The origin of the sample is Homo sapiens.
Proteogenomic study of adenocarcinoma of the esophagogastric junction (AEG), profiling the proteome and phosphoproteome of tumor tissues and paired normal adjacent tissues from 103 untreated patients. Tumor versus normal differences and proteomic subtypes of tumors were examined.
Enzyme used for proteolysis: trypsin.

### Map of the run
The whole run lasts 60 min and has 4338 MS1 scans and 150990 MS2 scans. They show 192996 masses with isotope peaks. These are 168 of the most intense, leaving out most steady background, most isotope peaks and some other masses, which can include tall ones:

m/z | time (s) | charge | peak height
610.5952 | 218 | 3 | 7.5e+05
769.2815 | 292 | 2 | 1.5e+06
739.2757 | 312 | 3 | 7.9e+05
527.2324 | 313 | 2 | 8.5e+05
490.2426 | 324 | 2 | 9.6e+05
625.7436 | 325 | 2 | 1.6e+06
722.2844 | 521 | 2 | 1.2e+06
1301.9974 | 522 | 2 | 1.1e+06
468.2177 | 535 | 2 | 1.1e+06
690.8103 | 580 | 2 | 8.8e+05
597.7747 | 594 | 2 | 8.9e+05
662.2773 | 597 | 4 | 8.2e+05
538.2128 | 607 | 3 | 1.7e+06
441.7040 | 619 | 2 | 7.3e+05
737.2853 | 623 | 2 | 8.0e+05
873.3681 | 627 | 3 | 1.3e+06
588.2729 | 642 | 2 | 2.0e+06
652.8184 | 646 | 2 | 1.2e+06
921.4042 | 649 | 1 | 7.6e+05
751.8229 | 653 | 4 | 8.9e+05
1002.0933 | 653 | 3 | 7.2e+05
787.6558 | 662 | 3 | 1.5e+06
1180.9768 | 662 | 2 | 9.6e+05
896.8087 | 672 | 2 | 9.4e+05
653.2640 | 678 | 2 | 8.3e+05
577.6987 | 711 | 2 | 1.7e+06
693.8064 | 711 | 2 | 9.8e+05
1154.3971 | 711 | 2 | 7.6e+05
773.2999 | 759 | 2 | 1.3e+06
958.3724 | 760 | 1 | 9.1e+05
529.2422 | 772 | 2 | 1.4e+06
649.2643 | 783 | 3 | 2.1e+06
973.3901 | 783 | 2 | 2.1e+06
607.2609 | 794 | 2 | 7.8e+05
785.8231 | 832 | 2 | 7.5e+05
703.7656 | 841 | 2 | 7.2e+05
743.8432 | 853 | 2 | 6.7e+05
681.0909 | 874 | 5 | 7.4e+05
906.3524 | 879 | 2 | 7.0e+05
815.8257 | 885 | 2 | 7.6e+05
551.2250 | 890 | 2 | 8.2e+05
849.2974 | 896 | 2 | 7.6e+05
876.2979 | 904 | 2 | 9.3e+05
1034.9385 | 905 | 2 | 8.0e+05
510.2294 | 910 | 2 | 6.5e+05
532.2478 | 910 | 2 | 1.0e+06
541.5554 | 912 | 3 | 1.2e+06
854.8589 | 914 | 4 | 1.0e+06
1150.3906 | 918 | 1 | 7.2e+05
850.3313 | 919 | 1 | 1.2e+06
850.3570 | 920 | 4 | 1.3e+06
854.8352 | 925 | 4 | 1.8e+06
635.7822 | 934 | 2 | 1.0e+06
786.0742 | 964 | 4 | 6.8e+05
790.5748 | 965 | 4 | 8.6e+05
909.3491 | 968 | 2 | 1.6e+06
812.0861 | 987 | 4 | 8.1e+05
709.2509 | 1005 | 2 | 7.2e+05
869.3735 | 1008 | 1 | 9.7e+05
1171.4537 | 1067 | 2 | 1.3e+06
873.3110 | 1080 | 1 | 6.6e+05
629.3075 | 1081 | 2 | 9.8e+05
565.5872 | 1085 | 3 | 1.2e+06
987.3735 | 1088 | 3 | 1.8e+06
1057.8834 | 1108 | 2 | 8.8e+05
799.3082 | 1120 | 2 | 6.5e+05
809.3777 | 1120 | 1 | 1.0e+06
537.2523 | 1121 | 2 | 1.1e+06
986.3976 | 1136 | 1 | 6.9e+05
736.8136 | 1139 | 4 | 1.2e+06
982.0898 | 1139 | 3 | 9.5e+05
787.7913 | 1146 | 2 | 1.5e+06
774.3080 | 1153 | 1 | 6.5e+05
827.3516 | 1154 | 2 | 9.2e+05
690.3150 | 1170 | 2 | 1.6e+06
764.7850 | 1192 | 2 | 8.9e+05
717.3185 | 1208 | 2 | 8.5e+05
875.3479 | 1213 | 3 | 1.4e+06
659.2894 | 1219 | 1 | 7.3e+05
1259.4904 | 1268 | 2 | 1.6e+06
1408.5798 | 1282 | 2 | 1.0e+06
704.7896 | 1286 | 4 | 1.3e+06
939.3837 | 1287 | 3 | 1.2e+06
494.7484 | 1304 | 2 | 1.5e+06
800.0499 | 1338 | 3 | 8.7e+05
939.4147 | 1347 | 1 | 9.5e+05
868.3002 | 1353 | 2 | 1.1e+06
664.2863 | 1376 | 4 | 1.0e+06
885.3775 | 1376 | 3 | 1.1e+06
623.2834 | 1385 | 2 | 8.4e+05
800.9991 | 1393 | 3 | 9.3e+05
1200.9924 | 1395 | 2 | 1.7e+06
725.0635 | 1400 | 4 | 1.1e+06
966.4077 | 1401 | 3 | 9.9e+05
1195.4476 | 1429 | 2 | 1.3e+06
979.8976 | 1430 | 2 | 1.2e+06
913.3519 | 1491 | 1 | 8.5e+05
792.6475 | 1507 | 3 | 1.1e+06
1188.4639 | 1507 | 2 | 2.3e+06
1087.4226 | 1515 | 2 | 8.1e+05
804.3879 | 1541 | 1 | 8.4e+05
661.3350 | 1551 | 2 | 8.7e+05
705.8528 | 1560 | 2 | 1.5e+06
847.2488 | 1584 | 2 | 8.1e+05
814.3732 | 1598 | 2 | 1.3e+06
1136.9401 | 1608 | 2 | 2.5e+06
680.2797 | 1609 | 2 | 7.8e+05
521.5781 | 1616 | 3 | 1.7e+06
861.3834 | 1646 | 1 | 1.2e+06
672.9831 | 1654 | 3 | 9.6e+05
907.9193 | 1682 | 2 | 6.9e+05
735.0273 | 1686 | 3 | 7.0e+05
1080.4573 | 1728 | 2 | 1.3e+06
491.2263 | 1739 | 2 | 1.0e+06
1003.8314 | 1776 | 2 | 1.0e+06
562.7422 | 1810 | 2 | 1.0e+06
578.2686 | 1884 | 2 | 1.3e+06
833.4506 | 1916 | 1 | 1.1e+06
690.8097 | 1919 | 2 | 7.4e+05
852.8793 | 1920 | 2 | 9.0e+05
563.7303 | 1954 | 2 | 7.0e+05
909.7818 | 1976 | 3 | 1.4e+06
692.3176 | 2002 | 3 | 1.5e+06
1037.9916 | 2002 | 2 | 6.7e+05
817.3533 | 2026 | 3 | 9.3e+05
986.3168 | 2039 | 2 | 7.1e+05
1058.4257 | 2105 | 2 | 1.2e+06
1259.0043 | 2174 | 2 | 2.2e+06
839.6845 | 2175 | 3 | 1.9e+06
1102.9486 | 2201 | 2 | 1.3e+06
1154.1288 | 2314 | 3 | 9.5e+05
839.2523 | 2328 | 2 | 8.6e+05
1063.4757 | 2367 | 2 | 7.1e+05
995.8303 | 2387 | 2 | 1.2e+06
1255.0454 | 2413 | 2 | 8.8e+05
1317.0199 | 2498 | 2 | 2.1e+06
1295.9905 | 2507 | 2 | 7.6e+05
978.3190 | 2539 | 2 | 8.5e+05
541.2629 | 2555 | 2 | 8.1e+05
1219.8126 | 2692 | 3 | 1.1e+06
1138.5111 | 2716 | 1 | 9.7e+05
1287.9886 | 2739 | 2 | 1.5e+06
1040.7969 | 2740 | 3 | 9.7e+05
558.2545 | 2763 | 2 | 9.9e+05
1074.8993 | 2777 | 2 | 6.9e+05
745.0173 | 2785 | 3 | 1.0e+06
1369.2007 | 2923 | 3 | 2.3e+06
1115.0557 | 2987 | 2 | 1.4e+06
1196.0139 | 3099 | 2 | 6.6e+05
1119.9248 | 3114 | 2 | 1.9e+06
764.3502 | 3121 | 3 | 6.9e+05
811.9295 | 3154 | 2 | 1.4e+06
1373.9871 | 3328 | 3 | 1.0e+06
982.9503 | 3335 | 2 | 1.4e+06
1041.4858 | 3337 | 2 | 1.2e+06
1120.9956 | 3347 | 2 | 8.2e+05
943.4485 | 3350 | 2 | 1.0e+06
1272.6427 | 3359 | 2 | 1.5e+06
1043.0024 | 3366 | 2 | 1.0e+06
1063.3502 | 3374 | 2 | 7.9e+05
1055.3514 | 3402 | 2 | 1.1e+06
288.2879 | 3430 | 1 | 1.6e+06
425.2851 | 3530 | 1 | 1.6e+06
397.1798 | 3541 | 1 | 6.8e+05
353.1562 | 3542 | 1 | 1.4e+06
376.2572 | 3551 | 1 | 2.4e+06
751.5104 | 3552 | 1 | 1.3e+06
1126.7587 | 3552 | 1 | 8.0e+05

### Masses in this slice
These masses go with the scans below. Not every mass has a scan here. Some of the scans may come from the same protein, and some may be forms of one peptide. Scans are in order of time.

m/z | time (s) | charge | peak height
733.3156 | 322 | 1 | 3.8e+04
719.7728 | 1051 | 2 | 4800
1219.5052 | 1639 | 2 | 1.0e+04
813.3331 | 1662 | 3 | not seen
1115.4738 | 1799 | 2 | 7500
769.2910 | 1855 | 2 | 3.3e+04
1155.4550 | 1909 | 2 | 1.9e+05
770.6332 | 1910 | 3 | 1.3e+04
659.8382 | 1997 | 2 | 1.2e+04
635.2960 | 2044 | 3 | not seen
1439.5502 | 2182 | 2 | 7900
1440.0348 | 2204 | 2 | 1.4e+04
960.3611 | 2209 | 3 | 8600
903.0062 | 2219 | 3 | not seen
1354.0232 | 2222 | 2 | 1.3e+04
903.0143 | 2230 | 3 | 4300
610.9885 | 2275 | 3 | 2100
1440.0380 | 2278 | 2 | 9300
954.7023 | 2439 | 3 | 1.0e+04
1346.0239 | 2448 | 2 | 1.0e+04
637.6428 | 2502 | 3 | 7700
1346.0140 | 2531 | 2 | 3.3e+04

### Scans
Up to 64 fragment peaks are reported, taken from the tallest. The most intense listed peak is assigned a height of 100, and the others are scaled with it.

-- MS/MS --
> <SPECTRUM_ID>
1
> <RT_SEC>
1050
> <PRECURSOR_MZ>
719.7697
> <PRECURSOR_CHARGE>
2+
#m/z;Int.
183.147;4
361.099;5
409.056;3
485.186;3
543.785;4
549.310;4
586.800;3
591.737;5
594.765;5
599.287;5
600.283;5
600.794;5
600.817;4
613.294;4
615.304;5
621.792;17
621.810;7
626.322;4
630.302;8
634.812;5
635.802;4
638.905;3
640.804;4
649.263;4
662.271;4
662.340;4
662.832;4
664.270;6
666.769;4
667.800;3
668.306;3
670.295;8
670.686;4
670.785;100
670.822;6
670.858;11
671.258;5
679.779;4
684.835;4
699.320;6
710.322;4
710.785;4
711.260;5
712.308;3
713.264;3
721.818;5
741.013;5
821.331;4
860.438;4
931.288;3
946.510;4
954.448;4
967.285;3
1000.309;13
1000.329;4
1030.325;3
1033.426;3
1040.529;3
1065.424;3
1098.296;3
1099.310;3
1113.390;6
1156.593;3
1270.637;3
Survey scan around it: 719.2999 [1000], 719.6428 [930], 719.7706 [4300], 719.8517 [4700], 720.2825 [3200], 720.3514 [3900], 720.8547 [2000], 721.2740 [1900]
Proposed peptides:
#1 KVLS(ph)DS(ph)EDEEK [0.99]
Marked peaks:
  649.263 y5
  670.785 parent-H3PO4^2
  711.260 parent-NH3^2
  821.331 b7-H3PO4
  931.288 y7
  1000.309 y8-H3PO4
  1065.424 b9-H3PO4
  1098.296 y8
  1113.390 y9-H3PO4

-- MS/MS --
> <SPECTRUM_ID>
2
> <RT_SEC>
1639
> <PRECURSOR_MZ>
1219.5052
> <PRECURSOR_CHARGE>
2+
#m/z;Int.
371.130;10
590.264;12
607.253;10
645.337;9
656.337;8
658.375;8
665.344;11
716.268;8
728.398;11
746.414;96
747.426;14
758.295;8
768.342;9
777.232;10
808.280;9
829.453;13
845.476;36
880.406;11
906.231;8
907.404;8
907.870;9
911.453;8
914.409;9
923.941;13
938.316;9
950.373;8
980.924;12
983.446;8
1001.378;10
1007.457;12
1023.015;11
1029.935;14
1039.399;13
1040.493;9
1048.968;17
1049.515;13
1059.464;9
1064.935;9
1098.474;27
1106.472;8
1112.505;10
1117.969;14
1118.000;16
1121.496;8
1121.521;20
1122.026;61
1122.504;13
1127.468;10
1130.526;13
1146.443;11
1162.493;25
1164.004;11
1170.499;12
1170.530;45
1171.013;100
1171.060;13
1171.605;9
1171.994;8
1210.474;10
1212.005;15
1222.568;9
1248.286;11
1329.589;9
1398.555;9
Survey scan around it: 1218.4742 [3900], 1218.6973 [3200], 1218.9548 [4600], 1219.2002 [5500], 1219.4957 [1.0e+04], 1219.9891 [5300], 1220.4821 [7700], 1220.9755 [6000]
Proposed peptides:
#1 VLS(ph)DS(ph)EDEEKDADVPGTSTRK [0.90]
Marked peaks:
  728.398 y7-H2O
  746.414 y7
  808.280 b7-H3PO4
  845.476 y8
  880.406 y16-NH3^2
  980.924 y18-H3PO4^2
  1029.935 y18^2
  1146.443 b20^2
  1170.530 parent-H3PO4^2

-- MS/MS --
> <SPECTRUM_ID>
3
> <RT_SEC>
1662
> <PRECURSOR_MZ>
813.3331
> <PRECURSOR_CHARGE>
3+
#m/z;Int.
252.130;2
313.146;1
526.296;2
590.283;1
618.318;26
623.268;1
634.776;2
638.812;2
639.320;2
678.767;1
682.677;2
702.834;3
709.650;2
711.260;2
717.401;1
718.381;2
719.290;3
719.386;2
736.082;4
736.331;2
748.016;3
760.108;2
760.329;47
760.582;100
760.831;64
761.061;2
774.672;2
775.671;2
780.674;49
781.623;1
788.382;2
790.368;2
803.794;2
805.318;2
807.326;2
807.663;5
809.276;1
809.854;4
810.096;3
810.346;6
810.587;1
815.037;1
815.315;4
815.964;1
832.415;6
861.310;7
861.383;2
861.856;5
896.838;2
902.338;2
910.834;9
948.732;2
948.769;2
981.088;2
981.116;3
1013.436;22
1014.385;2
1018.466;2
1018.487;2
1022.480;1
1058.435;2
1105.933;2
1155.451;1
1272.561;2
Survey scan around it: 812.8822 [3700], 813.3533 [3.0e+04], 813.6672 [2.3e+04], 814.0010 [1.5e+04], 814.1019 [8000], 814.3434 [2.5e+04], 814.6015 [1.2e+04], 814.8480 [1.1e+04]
Proposed peptides:
#1 KVLS(ph)DS(ph)EDEEKDADVPGTSTR [0.90]
Marked peaks:
  252.130 y5-H2O^2
  618.318 y6
  623.268 b5
  702.834 y13^2
  717.401 y7
  719.290 b12-H3PO4^2
  780.674 parent-H3PO4^3
  803.794 b13^2
  807.326 parent-H2O^3
  807.663 parent-NH3^3
  832.415 y8
  861.310 b14^2
  861.856 b15-H3PO4^2
  902.338 b15-NH3^2
  910.834 b15^2
  1018.487 y10
  1105.933 y19^2
  1155.451 y20^2

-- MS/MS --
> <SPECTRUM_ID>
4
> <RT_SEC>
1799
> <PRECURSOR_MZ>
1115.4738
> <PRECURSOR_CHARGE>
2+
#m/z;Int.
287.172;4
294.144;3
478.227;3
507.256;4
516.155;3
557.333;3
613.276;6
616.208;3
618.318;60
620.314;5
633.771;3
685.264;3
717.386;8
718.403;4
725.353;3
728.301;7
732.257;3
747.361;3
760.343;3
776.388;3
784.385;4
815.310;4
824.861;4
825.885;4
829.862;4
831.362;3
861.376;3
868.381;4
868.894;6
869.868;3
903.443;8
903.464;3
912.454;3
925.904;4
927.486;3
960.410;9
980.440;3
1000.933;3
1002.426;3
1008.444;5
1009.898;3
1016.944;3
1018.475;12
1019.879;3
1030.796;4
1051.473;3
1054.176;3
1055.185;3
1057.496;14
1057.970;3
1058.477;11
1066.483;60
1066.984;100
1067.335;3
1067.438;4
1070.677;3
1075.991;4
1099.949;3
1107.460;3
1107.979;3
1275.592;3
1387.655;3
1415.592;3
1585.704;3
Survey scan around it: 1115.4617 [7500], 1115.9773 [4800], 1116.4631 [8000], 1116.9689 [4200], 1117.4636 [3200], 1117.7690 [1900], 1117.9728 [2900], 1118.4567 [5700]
Relative to scan 3, the neutral mass is about 208.04 Da lighter. Recurring here: that scan's y6, y7 and y10.
Proposed peptides:
#1 VLS(ph)DSEDEEKDADVPGTSTR [0.95]
Marked peaks:
  613.276 b6-H3PO4
  618.318 y6
  717.386 y7
  728.301 b7-H3PO4
  760.343 y14^2
  824.861 y15^2
  868.381 y16^2
  903.443 y9
  960.410 y18-H3PO4^2
  1016.944 y19-H3PO4^2
  1018.475 y10
  1066.483 parent-H3PO4^2
  1066.984 parent-H3PO4^2 isotope

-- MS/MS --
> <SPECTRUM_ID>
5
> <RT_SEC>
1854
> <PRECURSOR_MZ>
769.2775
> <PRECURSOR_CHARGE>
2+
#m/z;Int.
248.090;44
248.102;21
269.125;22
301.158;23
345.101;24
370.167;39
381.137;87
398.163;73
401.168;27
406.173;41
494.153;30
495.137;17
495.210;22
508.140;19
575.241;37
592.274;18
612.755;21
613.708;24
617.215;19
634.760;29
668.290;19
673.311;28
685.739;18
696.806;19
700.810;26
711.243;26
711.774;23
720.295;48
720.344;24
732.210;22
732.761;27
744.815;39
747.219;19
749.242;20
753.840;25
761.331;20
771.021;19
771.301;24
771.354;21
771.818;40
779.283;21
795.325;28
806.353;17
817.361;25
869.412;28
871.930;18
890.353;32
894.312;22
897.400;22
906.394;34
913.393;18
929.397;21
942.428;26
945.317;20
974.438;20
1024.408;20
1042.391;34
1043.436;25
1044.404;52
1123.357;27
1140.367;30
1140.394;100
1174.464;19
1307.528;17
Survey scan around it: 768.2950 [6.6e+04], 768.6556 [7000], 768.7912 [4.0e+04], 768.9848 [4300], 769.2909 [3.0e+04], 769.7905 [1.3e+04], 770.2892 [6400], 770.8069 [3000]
Proposed peptides:
#1 GNPEPPVS(ph)GEMDDN [0.99]
Marked peaks:
  248.090 y2
  269.125 b3
  345.101 y3-H2O
  381.137 b4-NH3
  398.163 b4
  494.153 y4
  575.241 b6-NH3
  592.274 b6
  720.295 parent-H3PO4^2
  749.242 y7-H3PO4
  1044.404 b10
  1123.357 y10-NH3
  1140.394 y10
  1307.528 b13-H3PO4

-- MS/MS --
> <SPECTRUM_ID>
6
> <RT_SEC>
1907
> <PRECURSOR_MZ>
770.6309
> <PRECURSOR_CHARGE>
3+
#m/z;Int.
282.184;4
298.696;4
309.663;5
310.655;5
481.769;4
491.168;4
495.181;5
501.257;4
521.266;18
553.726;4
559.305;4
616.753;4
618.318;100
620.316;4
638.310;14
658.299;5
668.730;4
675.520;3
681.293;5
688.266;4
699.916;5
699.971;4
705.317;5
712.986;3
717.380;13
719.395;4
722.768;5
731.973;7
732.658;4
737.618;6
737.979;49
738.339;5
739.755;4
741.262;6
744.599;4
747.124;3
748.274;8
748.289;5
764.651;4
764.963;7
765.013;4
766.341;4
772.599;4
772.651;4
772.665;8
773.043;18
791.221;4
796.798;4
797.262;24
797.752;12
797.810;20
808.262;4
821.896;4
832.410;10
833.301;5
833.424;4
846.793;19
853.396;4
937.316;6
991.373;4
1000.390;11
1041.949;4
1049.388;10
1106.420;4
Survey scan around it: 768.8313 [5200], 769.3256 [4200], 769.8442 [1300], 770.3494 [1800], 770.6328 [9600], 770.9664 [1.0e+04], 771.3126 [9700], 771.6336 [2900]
Relative to scan 3, the neutral mass is about 128.11 Da lighter. Recurring here: that scan's y6 and y8. Moved by the same mass, divided by the ion's charge: that scan's b13^2 to 739.755 (b12^2 here), b14^2 to 797.262 (b13^2 here), b15^2 to 846.793 (b14^2 here).
Proposed peptides:
#1 VLS(ph)DS(ph)EDEEKDADVPGTSTR [0.99]
Marked peaks:
  282.184 b3-H3PO4
  309.663 y6^2
  495.181 b4
  521.266 y5
  618.318 y6
  638.310 y12^2
  699.916 y18^3
  717.380 y7
  737.618 y19^3
  737.979 parent-H3PO4^3
  739.755 b12^2
  748.274 b13-H3PO4^2
  764.963 parent-NH3^3
  791.221 b6
  797.262 b13^2
  797.810 b14-H3PO4^2
  808.262 b7-H3PO4
  832.410 y8
  846.793 b14^2
  937.316 b8-H3PO4
  1000.390 y18-H3PO4^2
  1049.388 y18^2

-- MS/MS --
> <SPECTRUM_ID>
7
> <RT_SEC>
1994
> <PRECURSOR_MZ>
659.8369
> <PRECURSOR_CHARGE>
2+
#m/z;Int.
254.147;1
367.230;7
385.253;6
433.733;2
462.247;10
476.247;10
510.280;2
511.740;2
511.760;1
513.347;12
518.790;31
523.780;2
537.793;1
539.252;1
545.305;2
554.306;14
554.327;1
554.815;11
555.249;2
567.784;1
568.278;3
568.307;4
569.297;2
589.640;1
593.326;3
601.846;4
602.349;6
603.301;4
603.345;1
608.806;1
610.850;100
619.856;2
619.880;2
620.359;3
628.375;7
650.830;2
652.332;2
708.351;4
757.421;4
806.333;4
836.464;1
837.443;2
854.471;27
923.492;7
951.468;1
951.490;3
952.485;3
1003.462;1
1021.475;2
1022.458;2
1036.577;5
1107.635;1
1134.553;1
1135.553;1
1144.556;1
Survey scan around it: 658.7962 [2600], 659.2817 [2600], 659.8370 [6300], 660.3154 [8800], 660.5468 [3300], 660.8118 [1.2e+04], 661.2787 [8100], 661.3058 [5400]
Proposed peptides:
#1 LALS(ph)PEDKPIR [0.99]
Marked peaks:
  367.230 b4-H3PO4
  385.253 y3
  462.247 y8-H3PO4^2
  513.347 y4
  518.790 y9-H3PO4^2
  554.306 y10-H3PO4^2
  567.784 y9^2
  593.326 b6-H3PO4
  603.301 y10^2
  610.850 parent-H3PO4^2
  628.375 y5
  650.830 parent-H2O^2
  708.351 b7-H3PO4
  757.421 y6
  806.333 b7
  836.464 b8-H3PO4
  837.443 y7-NH3
  854.471 y7
  923.492 y8-H3PO4
  1003.462 y8-H2O
  1021.475 y8
  1036.577 y9-H3PO4
  1107.635 y10-H3PO4
  1134.553 y9
  1135.553 y9 isotope
  1144.556 b10

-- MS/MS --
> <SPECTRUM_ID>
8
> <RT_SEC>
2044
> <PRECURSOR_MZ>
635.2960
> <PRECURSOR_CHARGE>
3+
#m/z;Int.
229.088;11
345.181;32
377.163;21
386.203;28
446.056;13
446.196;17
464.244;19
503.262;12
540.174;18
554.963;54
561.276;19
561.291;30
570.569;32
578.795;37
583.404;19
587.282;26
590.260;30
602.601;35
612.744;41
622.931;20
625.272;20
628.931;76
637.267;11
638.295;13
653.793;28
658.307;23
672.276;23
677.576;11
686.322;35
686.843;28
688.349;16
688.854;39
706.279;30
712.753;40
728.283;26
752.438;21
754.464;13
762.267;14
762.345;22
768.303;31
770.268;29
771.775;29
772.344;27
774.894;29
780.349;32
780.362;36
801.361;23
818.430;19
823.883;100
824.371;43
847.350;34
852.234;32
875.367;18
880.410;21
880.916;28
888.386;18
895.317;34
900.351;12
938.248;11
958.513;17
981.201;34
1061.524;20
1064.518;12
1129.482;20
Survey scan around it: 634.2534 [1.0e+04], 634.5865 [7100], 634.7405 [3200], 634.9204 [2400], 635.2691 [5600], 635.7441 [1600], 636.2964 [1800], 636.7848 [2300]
Proposed peptides:
#1 GSISSTSEVHS(ph)PPNVGLR [0.85]
Marked peaks:
  345.181 b4
  587.282 y16^3
  686.322 y12^2
  752.438 y7
  774.894 y15-H3PO4^2
  780.349 b15^2
  780.362 y14^2
  823.883 y15^2
  880.410 y16^2
  880.916 y16^2 isotope
  958.513 y9-H3PO4

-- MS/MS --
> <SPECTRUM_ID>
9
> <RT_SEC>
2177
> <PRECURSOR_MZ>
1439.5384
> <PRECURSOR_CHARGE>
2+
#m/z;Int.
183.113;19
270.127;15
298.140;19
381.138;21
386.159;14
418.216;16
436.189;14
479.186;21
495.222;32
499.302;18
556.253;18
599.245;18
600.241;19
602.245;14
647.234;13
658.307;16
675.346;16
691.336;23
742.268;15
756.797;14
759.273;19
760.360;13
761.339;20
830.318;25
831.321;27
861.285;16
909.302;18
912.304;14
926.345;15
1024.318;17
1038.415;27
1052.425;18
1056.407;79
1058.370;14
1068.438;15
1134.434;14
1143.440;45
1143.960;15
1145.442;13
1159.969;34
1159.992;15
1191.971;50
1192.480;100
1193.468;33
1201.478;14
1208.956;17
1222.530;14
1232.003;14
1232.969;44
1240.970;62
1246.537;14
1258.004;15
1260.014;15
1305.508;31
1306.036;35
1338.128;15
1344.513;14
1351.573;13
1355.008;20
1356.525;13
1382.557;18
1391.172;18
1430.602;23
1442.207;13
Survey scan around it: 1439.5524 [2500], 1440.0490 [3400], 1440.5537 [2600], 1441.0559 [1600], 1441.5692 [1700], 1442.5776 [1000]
Proposed peptides:
#1 GNPEPPVSGEM(ox)DDNS(ph)LSPEAC(cam)YEC(cam)K [0.55]
#2 GNPEPPVS(ph)GEM(ox)DDNSLSPEAC(cam)YEC(cam)K [0.25]
#3 GNPEPPVSGEM(ox)DDNSLS(ph)PEAC(cam)YEC(cam)K [0.05]
Marked peaks, assuming the first:
  298.140 internal-PEA
  381.138 b4-NH3
  436.189 y3
  495.222 b5
  599.245 y4
  691.336 b7
  742.268 y5-NH3
  759.273 y5
  760.360 b8-H2O
  761.339 b8-NH3
  830.318 y6
  1038.415 y8-H2O
  1056.407 y8
  1143.440 y9
  1191.971 y21-H3PO4^2
  1192.480 y21-H3PO4^2 isotope
  1240.970 y21^2
  1305.508 y22^2

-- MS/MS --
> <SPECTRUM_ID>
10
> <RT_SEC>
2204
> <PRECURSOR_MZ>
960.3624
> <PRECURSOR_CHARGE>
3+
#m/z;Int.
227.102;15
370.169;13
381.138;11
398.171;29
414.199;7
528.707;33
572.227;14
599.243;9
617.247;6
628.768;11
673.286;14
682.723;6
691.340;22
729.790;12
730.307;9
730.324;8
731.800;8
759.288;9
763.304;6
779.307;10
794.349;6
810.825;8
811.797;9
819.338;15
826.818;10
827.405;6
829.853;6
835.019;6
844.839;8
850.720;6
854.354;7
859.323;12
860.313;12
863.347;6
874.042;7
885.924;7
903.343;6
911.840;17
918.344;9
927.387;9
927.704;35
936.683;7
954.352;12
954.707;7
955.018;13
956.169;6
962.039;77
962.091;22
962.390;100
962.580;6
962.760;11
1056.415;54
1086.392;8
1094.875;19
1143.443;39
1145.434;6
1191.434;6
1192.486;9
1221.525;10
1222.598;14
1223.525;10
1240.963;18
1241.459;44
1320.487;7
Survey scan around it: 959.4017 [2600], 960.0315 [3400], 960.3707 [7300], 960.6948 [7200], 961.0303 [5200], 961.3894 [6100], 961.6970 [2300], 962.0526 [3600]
Proposed peptides:
#1 GNPEPPVS(ph)GEM(ox)DDNSLSPEAC(cam)YEC(cam)K selected as M+1 [0.45]
#2 GNPEPPVSGEM(ox)DDN(deam)S(ph)LSPEAC(cam)YEC(cam)K [0.30]
#3 GNPEPPVSGEM(ox)DDNS(ph)LSPEAC(cam)YEC(cam)K selected as M+1 [0.10]
Marked peaks, assuming the first:
  370.169 a4
  381.138 b4-NH3
  398.171 b4
  528.707 y8^2
  572.227 y9^2
  599.243 y4
  628.768 y10^2
  691.340 b7
  759.288 y5
  927.387 parent-H3PO4^3
  954.352 parent-NH3^3
  1056.415 y8
  1143.443 y9
  1191.434 b11
  1240.963 y21^2
  1241.459 y21^2 isotope

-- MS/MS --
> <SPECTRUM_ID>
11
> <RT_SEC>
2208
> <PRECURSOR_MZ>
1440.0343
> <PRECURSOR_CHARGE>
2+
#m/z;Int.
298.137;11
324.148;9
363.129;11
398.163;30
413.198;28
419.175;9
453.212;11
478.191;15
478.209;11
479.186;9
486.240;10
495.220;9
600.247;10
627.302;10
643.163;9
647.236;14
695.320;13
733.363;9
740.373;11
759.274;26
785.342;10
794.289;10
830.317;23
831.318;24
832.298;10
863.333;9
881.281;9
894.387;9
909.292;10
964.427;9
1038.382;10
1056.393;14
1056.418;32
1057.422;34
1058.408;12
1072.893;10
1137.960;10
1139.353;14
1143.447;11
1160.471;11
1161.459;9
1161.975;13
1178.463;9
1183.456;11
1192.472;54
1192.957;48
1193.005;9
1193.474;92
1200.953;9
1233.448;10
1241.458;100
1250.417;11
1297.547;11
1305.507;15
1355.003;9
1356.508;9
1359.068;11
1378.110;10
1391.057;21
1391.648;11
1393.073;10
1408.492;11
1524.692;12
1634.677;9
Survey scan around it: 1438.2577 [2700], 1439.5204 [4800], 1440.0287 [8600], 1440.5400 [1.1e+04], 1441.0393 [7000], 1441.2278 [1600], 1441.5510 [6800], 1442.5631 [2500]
Proposed peptides:
#1 GNPEPPVSGEM(ox)DDN(deam)S(ph)LSPEAC(cam)YEC(cam)K [0.90]
Marked peaks:
  298.137 internal-PEA
  398.163 b4
  478.191 b5-NH3
  495.220 b5
  759.274 y5
  830.317 y6
  831.318 y6 isotope
  964.427 b10
  1038.382 y8-H2O
  1056.418 y8
  1057.422 y8 isotope
  1143.447 y9
  1192.472 y21-H3PO4^2
  1192.957 y20^2
  1241.458 y21^2
  1305.507 y23-H3PO4^2
  1391.057 parent-H3PO4^2

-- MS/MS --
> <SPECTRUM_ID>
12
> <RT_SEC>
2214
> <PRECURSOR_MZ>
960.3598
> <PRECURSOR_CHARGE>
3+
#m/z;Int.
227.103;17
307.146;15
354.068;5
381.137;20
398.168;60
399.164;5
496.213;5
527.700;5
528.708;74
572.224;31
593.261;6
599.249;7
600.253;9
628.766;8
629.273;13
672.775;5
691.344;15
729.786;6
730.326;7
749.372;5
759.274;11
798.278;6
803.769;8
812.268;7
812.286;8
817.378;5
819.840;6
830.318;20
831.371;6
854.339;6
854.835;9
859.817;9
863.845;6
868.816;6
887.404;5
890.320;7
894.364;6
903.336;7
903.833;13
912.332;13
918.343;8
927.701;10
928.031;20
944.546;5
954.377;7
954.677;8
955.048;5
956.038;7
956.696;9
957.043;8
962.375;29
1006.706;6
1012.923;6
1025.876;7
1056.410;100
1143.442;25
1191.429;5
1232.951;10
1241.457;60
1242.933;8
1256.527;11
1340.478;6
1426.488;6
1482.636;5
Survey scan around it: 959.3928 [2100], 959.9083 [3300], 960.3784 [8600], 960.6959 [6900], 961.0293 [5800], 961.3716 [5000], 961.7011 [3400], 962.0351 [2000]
The same neutral mass as scan 11, at another charge and at about the same time. Recurring here: scan 11's b4, y5, y6, y8, y9 and y21^2.
Proposed peptides:
#1 GNPEPPVSGEM(ox)DDN(deam)S(ph)LSPEAC(cam)YEC(cam)K [0.65]
#2 GNPEPPVS(ph)GEM(ox)DDNSLSPEAC(cam)YEC(cam)K selected as M+1 [0.20]
#3 GNPEPPVSGEM(ox)DDNS(ph)LSPEAC(cam)YEC(cam)K selected as M+1 [0.05]
Marked peaks, assuming the first:
  227.103 internal-PE
  307.146 y2
  381.137 b4-NH3
  398.168 b4
  528.708 y8^2
  572.224 y9^2
  599.249 y4
  628.766 y10^2
  691.344 b7
  759.274 y5
  817.378 b9-H2O
  830.318 y6
  903.336 y23^3
  927.701 parent-H3PO4^3
  928.031 parent-H3PO4^3 isotope
  954.677 parent-NH3^3
  1056.410 y8
  1143.442 y9
  1232.951 y21-NH3^2
  1241.457 y21^2
  1256.527 y10

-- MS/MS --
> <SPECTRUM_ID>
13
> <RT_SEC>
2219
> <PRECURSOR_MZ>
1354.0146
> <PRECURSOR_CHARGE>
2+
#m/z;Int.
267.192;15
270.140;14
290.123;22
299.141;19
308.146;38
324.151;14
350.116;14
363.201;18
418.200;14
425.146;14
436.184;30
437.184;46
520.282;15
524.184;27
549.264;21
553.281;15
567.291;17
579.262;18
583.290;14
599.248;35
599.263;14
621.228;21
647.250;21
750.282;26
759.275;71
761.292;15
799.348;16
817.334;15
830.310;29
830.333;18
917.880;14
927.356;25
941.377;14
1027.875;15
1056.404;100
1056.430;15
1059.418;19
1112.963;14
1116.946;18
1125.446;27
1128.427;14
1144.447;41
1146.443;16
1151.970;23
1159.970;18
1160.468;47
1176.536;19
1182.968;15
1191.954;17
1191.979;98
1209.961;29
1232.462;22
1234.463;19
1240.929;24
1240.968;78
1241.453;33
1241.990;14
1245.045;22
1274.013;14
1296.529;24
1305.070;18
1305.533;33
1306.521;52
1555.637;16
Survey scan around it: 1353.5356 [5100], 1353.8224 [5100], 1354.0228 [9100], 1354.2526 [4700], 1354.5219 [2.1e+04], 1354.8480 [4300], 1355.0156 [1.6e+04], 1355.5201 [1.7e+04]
Relative to scan 11, the neutral mass is about 172.04 Da lighter. Recurring here: that scan's y5, y6 and y8.
Proposed peptides:
#1 PEPPVSGEM(ox)DDNSLS(ph)PEAC(cam)YEC(cam)K [0.80]
#2 PEPPVSGEM(ox)DDNS(ph)LSPEAC(cam)YEC(cam)K [0.05]
Marked peaks, assuming the first:
  324.151 b3
  436.184 y3
  520.282 b5
  599.248 y4
  621.228 internal-PEAC(cam)Y
  759.275 y5
  830.310 y6
  1056.404 y8
  1125.446 y9-H3PO4
  1191.979 y21-H3PO4^2
  1232.462 y21-NH3^2
  1240.968 y21^2

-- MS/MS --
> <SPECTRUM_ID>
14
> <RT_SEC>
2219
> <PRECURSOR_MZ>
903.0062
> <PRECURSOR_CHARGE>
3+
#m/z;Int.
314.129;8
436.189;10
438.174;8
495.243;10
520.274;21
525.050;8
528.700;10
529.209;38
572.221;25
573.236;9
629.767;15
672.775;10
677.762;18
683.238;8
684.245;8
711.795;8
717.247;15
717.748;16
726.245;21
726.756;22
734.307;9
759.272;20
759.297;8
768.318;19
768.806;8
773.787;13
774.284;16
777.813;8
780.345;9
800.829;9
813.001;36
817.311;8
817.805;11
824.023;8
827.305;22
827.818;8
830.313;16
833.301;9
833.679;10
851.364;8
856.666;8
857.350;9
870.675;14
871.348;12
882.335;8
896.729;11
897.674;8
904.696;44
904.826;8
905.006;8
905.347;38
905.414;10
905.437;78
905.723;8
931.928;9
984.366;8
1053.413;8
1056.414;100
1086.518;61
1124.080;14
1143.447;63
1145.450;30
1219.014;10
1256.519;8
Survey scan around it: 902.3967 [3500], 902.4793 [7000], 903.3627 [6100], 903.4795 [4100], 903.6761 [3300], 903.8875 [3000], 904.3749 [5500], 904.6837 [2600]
Relative to scan 11, this peptide measures about 172.06 Da lighter. Recurring here: scan 11's y5, y6, y8 and y9.
Proposed peptides:
#1 PEPPVS(ph)GEM(ox)DDNSLSPEAC(cam)YEC(cam)K [0.80]
#2 PEPPVSGEM(ox)DDNS(ph)LSPEAC(cam)YEC(cam)K [0.10]
Marked peaks, assuming the first:
  436.189 y3
  520.274 b5
  528.700 y8^2
  572.221 y9^2
  759.272 y5
  777.813 y13-H2O^2
  830.313 y6
  1056.414 y8
  1143.447 y9
  1256.519 y10

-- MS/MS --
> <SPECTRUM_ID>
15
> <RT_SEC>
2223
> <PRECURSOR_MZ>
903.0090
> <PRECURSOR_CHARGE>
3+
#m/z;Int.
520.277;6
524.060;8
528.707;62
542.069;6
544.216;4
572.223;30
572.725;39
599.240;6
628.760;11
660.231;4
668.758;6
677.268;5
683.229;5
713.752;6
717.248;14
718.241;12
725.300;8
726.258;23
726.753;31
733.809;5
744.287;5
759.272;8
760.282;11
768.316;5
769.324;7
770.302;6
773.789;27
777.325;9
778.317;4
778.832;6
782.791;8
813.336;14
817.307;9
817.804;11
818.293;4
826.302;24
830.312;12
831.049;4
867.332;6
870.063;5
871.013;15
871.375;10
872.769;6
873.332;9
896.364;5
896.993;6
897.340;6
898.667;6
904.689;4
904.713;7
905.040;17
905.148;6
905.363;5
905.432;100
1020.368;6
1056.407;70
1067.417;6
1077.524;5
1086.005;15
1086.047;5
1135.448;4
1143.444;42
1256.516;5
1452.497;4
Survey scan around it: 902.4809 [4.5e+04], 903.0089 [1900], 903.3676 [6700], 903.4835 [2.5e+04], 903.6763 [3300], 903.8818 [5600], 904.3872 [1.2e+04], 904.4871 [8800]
Relative to scan 11, this peptide measures about 172.05 Da lighter. Recurring here: that scan's y5, y6, y8 and y9.
Proposed peptides:
#1 PEPPVS(ph)GEM(ox)DDNSLSPEAC(cam)YEC(cam)K [0.90]
Marked peaks:
  520.277 b5
  528.707 y8^2
  572.223 y9^2
  572.725 y9^2 isotope
  599.240 y4
  628.760 y10^2
  744.287 b7
  759.272 y5
  778.317 y13-NH3^2
  830.312 y6
  873.332 b8
  896.993 parent-H2O^3
  897.340 parent-NH3^3
  1020.368 b9
  1056.407 y8
  1143.444 y9
  1256.516 y10

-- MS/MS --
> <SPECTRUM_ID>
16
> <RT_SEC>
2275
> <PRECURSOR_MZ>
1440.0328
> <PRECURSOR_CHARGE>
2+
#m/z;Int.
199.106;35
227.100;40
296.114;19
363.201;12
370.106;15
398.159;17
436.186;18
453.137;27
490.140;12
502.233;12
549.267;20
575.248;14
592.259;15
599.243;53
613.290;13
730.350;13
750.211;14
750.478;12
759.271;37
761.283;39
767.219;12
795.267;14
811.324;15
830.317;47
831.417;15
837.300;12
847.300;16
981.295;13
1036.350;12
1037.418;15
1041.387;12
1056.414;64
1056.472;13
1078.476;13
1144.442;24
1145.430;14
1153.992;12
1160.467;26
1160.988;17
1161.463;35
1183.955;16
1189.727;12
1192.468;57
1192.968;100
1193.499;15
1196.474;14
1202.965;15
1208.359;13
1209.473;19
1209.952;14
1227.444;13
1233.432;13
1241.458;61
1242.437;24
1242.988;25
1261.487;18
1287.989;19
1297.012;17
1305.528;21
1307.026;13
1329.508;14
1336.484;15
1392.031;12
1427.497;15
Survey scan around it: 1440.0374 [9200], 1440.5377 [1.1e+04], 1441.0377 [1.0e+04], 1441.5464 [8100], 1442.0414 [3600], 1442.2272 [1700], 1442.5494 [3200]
The same precursor as scan 11. A modification may sit on another residue here, which would move the fragments between the two sites. The peaks in common include that scan's y5, y6, y8 and y21^2.
Proposed peptides:
#1 GNPEPPVSGEM(ox)DDN(deam)SLS(ph)PEAC(cam)YEC(cam)K [0.90]
Marked peaks:
  436.186 y3
  575.248 b6-NH3
  599.243 y4
  759.271 y5
  830.317 y6
  1056.414 y8
  1192.468 y21-H3PO4^2
  1192.968 y21-H3PO4^2 isotope
  1209.473 b12-NH3
  1241.458 y21^2
  1305.528 y23-H3PO4^2
  1336.484 y10

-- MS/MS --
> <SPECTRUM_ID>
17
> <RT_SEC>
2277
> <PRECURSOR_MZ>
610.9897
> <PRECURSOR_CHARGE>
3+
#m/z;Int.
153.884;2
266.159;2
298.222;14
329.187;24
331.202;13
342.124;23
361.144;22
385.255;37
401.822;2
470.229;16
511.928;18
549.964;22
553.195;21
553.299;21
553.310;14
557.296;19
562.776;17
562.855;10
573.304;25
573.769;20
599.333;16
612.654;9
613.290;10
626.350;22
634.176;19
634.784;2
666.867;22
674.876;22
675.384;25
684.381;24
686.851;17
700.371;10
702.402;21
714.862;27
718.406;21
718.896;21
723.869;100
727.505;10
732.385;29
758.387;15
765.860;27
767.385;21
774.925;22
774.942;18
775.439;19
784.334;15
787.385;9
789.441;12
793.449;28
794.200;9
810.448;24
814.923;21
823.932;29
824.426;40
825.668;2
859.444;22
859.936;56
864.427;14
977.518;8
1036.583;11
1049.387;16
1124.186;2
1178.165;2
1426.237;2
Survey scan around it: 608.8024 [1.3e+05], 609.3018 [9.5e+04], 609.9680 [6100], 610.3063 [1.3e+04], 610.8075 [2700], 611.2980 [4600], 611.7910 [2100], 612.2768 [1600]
Proposed peptides:
#1 LALSPEDKPIRLS(ph)PSK [0.85]
#2 LALSPEDKPIRLSPS(ph)K [0.10]
Marked peaks, assuming the first:
  331.202 y3
  511.928 y13^3
  553.310 y9^2
  573.304 y15^3
  626.350 y11-H3PO4^2
  674.876 y12-H3PO4^2
  714.862 y12-H2O^2
  718.406 y13-H3PO4^2
  723.869 y12^2
  758.387 y13-H2O^2
  767.385 y6
  774.942 y14-H3PO4^2
  775.439 y14-H3PO4^2 isotope
  810.448 y15-H3PO4^2
  814.923 y14-H2O^2
  823.932 y14^2
  859.444 y15^2
  977.518 y8

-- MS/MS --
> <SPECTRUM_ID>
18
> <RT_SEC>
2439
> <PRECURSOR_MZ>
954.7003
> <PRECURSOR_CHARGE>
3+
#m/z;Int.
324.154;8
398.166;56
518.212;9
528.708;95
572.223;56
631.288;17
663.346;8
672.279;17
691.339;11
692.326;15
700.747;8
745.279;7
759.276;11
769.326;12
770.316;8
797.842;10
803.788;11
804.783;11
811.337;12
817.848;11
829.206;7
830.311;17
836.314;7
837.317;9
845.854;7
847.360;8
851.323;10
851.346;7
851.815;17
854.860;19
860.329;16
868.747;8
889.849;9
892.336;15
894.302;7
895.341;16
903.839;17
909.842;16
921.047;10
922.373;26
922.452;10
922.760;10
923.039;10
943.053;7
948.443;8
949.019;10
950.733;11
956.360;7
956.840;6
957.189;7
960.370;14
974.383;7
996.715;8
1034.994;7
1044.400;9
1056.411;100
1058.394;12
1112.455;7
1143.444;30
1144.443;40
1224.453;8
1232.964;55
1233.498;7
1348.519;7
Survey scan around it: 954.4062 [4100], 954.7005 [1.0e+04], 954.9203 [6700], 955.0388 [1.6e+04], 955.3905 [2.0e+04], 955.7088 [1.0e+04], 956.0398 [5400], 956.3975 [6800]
Compared with scan 16, the neutral mass is about 16.97 Da lighter. Shared peaks include scan 16's y5, y6 and y8. Shifted by that mass, divided by the ion's charge: that scan's y21^2 to 1232.964.
Proposed peptides:
#1 GNPEPPVS(ph)GEMDDNSLSPEAC(cam)YEC(cam)K [0.85]
Marked peaks:
  324.154 internal-PEP
  398.166 b4
  528.708 y8^2
  572.223 y9^2
  663.346 a7
  672.279 y11^2
  691.339 b7
  759.276 y5
  830.311 y6
  909.842 y15^2
  949.019 parent-NH3^3
  974.383 y16^2
  1044.400 b10
  1056.411 y8
  1143.444 y9
  1144.443 y9 isotope
  1224.453 y21-NH3^2
  1232.964 y21^2

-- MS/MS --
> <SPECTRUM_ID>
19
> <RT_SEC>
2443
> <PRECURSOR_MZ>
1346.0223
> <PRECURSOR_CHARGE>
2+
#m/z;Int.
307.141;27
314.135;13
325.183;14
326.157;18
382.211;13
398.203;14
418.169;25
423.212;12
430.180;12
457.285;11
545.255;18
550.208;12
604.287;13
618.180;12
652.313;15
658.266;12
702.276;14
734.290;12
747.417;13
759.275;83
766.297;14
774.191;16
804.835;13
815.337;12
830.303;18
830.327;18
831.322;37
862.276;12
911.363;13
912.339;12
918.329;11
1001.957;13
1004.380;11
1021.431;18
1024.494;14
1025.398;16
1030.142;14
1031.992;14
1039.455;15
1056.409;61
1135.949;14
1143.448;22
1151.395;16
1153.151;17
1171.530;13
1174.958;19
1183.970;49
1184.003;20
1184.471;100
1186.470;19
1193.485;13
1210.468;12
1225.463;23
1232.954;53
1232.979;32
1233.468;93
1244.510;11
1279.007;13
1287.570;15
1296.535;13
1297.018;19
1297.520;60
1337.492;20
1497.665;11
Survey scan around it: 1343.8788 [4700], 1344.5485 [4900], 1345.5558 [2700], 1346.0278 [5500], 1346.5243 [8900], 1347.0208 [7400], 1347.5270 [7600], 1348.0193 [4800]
Compared with scan 15, the neutral mass is about 15.98 Da lighter. Shared peaks include scan 15's y5, y6, y8 and y9. Moved by the same mass: scan 15's b9 to 1004.380.
Proposed peptides:
#1 PEPPVS(ph)GEMDDNSLSPEAC(cam)YEC(cam)K [0.55]
#2 PEPPVSGEMDDNS(ph)LSPEAC(cam)YEC(cam)K [0.25]
#3 PEPPVSGEMDDNSLS(ph)PEAC(cam)YEC(cam)K [0.05]
Marked peaks, assuming the first:
  307.141 y2
  314.135 internal-SPE
  418.169 y3-H2O
  759.275 y5
  830.327 y6
  1004.380 b9
  1021.431 b10-H3PO4
  1056.409 y8
  1143.448 y9
  1183.970 y21-H3PO4^2
  1184.471 y21-H3PO4^2 isotope
  1232.979 y21^2
  1297.018 parent-H3PO4^2
  1337.492 parent-NH3^2

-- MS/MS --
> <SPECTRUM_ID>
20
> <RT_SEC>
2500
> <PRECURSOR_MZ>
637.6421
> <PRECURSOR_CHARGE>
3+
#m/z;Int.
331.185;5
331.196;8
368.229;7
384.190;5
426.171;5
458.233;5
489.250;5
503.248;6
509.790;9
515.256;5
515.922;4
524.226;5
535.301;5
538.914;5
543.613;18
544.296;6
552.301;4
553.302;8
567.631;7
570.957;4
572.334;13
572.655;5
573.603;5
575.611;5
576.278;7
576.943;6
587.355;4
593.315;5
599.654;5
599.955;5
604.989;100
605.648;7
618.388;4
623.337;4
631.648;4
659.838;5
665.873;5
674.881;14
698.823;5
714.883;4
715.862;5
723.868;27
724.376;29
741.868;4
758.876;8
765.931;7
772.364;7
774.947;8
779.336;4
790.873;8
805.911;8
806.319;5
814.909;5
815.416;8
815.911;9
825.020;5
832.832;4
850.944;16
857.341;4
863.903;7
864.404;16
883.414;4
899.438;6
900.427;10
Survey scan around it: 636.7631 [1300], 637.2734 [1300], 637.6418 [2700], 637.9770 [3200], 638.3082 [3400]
Against scan 17, this peptide measures about 79.96 Da heavier. The peaks in common include that scan's y3, y9^2 and y12^2. Shifted by that mass, divided by the ion's charge: scan 17's y14^2 to 863.903, y15^2 to 899.438, y15^3 to 599.955.
Proposed peptides:
#1 LALS(ph)PEDKPIRLS(ph)PSK [0.85]
Marked peaks:
  331.196 y3
  384.190 y6^2
  489.250 y8^2
  544.296 y9-H2O^2
  553.302 y9^2
  593.315 b6-H3PO4
  599.955 y15^3
  604.989 parent-H3PO4^3
  631.648 parent-H2O^3
  674.881 y12-H3PO4^2
  723.868 y12^2
  724.376 y12^2 isotope
  790.873 b13^2
  806.319 b7
  814.909 y14-H3PO4^2
  815.416 y14-H3PO4^2 isotope
  815.911 y14-H3PO4^2 2nd isotope
  863.903 y14^2
  899.438 y15^2

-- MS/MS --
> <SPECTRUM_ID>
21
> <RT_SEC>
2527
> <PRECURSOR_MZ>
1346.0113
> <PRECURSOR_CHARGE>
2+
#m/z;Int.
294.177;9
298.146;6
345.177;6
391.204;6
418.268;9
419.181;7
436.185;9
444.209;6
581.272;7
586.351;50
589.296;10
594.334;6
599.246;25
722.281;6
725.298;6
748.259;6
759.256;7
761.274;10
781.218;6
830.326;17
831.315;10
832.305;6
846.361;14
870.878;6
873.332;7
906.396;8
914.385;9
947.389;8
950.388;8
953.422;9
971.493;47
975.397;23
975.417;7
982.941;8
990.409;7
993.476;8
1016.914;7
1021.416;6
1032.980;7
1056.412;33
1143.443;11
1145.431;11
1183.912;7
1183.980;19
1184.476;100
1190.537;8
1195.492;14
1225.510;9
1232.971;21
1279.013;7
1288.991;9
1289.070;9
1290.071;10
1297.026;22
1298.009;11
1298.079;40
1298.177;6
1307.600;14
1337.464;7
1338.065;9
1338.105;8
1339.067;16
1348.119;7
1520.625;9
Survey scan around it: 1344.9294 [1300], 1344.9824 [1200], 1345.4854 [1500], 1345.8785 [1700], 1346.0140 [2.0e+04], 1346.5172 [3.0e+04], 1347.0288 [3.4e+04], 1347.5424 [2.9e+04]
Compared with scan 15, this peptide measures about 16.00 Da lighter. Recurring here: scan 15's b8, y4, y8 and y9.
Proposed peptides:
#1 PEPPVS(ph)GEMDDNSLSPEAC(cam)YEC(cam)K [0.75]
#2 PEPPVSGEMDDNS(ph)LSPEAC(cam)YEC(cam)K [0.10]
Marked peaks, assuming the first:
  436.185 y3
  589.296 b6-H3PO4
  599.246 y4
  873.332 b8
  906.396 b9-H3PO4
  1021.416 b10-H3PO4
  1056.412 y8
  1143.443 y9
  1183.980 y21-H3PO4^2
  1232.971 y21^2
  1297.026 parent-H3PO4^2

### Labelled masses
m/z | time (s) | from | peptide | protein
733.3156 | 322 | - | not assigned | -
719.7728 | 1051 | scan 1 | KVLS(ph)DS(ph)EDEEK | PHIP
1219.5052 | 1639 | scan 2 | VLS(ph)DS(ph)EDEEKDADVPGTSTRK | PHIP
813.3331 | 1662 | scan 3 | KVLS(ph)DS(ph)EDEEKDADVPGTSTR | PHIP
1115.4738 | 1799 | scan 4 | VLS(ph)DSEDEEKDADVPGTSTR | PHIP
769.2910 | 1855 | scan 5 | GNPEPPVS(ph)GEMDDN | FBN1
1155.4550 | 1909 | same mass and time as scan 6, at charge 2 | VLS(ph)DS(ph)EDEEKDADVPGTSTR | PHIP
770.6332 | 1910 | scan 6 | VLS(ph)DS(ph)EDEEKDADVPGTSTR | PHIP
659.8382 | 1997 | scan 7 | LALS(ph)PEDKPIR | TNRC18
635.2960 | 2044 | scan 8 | GSISSTSEVHS(ph)PPNVGLR | PHIP
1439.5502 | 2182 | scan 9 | GNPEPPVSGEM(ox)DDNS(ph)LSPEAC(cam)YEC(cam)K (site uncertain) | FBN1
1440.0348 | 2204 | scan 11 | GNPEPPVSGEM(ox)DDN(deam)S(ph)LSPEAC(cam)YEC(cam)K | FBN1
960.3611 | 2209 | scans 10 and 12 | GNPEPPVSGEM(ox)DDN(deam)S(ph)LSPEAC(cam)YEC(cam)K (modification uncertain) | FBN1
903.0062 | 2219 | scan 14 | PEPPVS(ph)GEM(ox)DDNSLSPEAC(cam)YEC(cam)K (site uncertain) | FBN1
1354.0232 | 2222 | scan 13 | PEPPVSGEM(ox)DDNSLS(ph)PEAC(cam)YEC(cam)K (site uncertain) | FBN1
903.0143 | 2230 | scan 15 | PEPPVS(ph)GEM(ox)DDNSLSPEAC(cam)YEC(cam)K | FBN1
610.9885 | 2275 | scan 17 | LALSPEDKPIRLS(ph)PSK (site uncertain) | TNRC18
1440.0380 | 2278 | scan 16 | GNPEPPVSGEM(ox)DDN(deam)SLS(ph)PEAC(cam)YEC(cam)K | FBN1
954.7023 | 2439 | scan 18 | GNPEPPVS(ph)GEMDDNSLSPEAC(cam)YEC(cam)K | FBN1
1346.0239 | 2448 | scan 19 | PEPPVS(ph)GEMDDNSLSPEAC(cam)YEC(cam)K (site uncertain) | FBN1
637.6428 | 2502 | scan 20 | LALS(ph)PEDKPIRLS(ph)PSK | TNRC18
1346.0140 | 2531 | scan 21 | PEPPVS(ph)GEMDDNSLSPEAC(cam)YEC(cam)K (site uncertain) | FBN1

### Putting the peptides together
- Scans 1, 2, 3, 4, 6 and 8: 5 peptides of PH-interacting protein (PHIP, Q8WWQ0). These scans cover residues 673-690 and 1278-1299 of its 1821 residues.
- Scans 5, 9, 10, 11, 12, 13, 14, 15, 16, 18, 19 and 21: 3 peptides of Fibrillin-1 (FBN1, P35555). These scans cover residues 2695-2719 of its 2871 residues.
- Scans 7, 17 and 20: 2 peptides of Trinucleotide repeat-containing gene 18 protein (TNRC18, O15417). These scans cover residues 1124-1139 of its 2968 residues.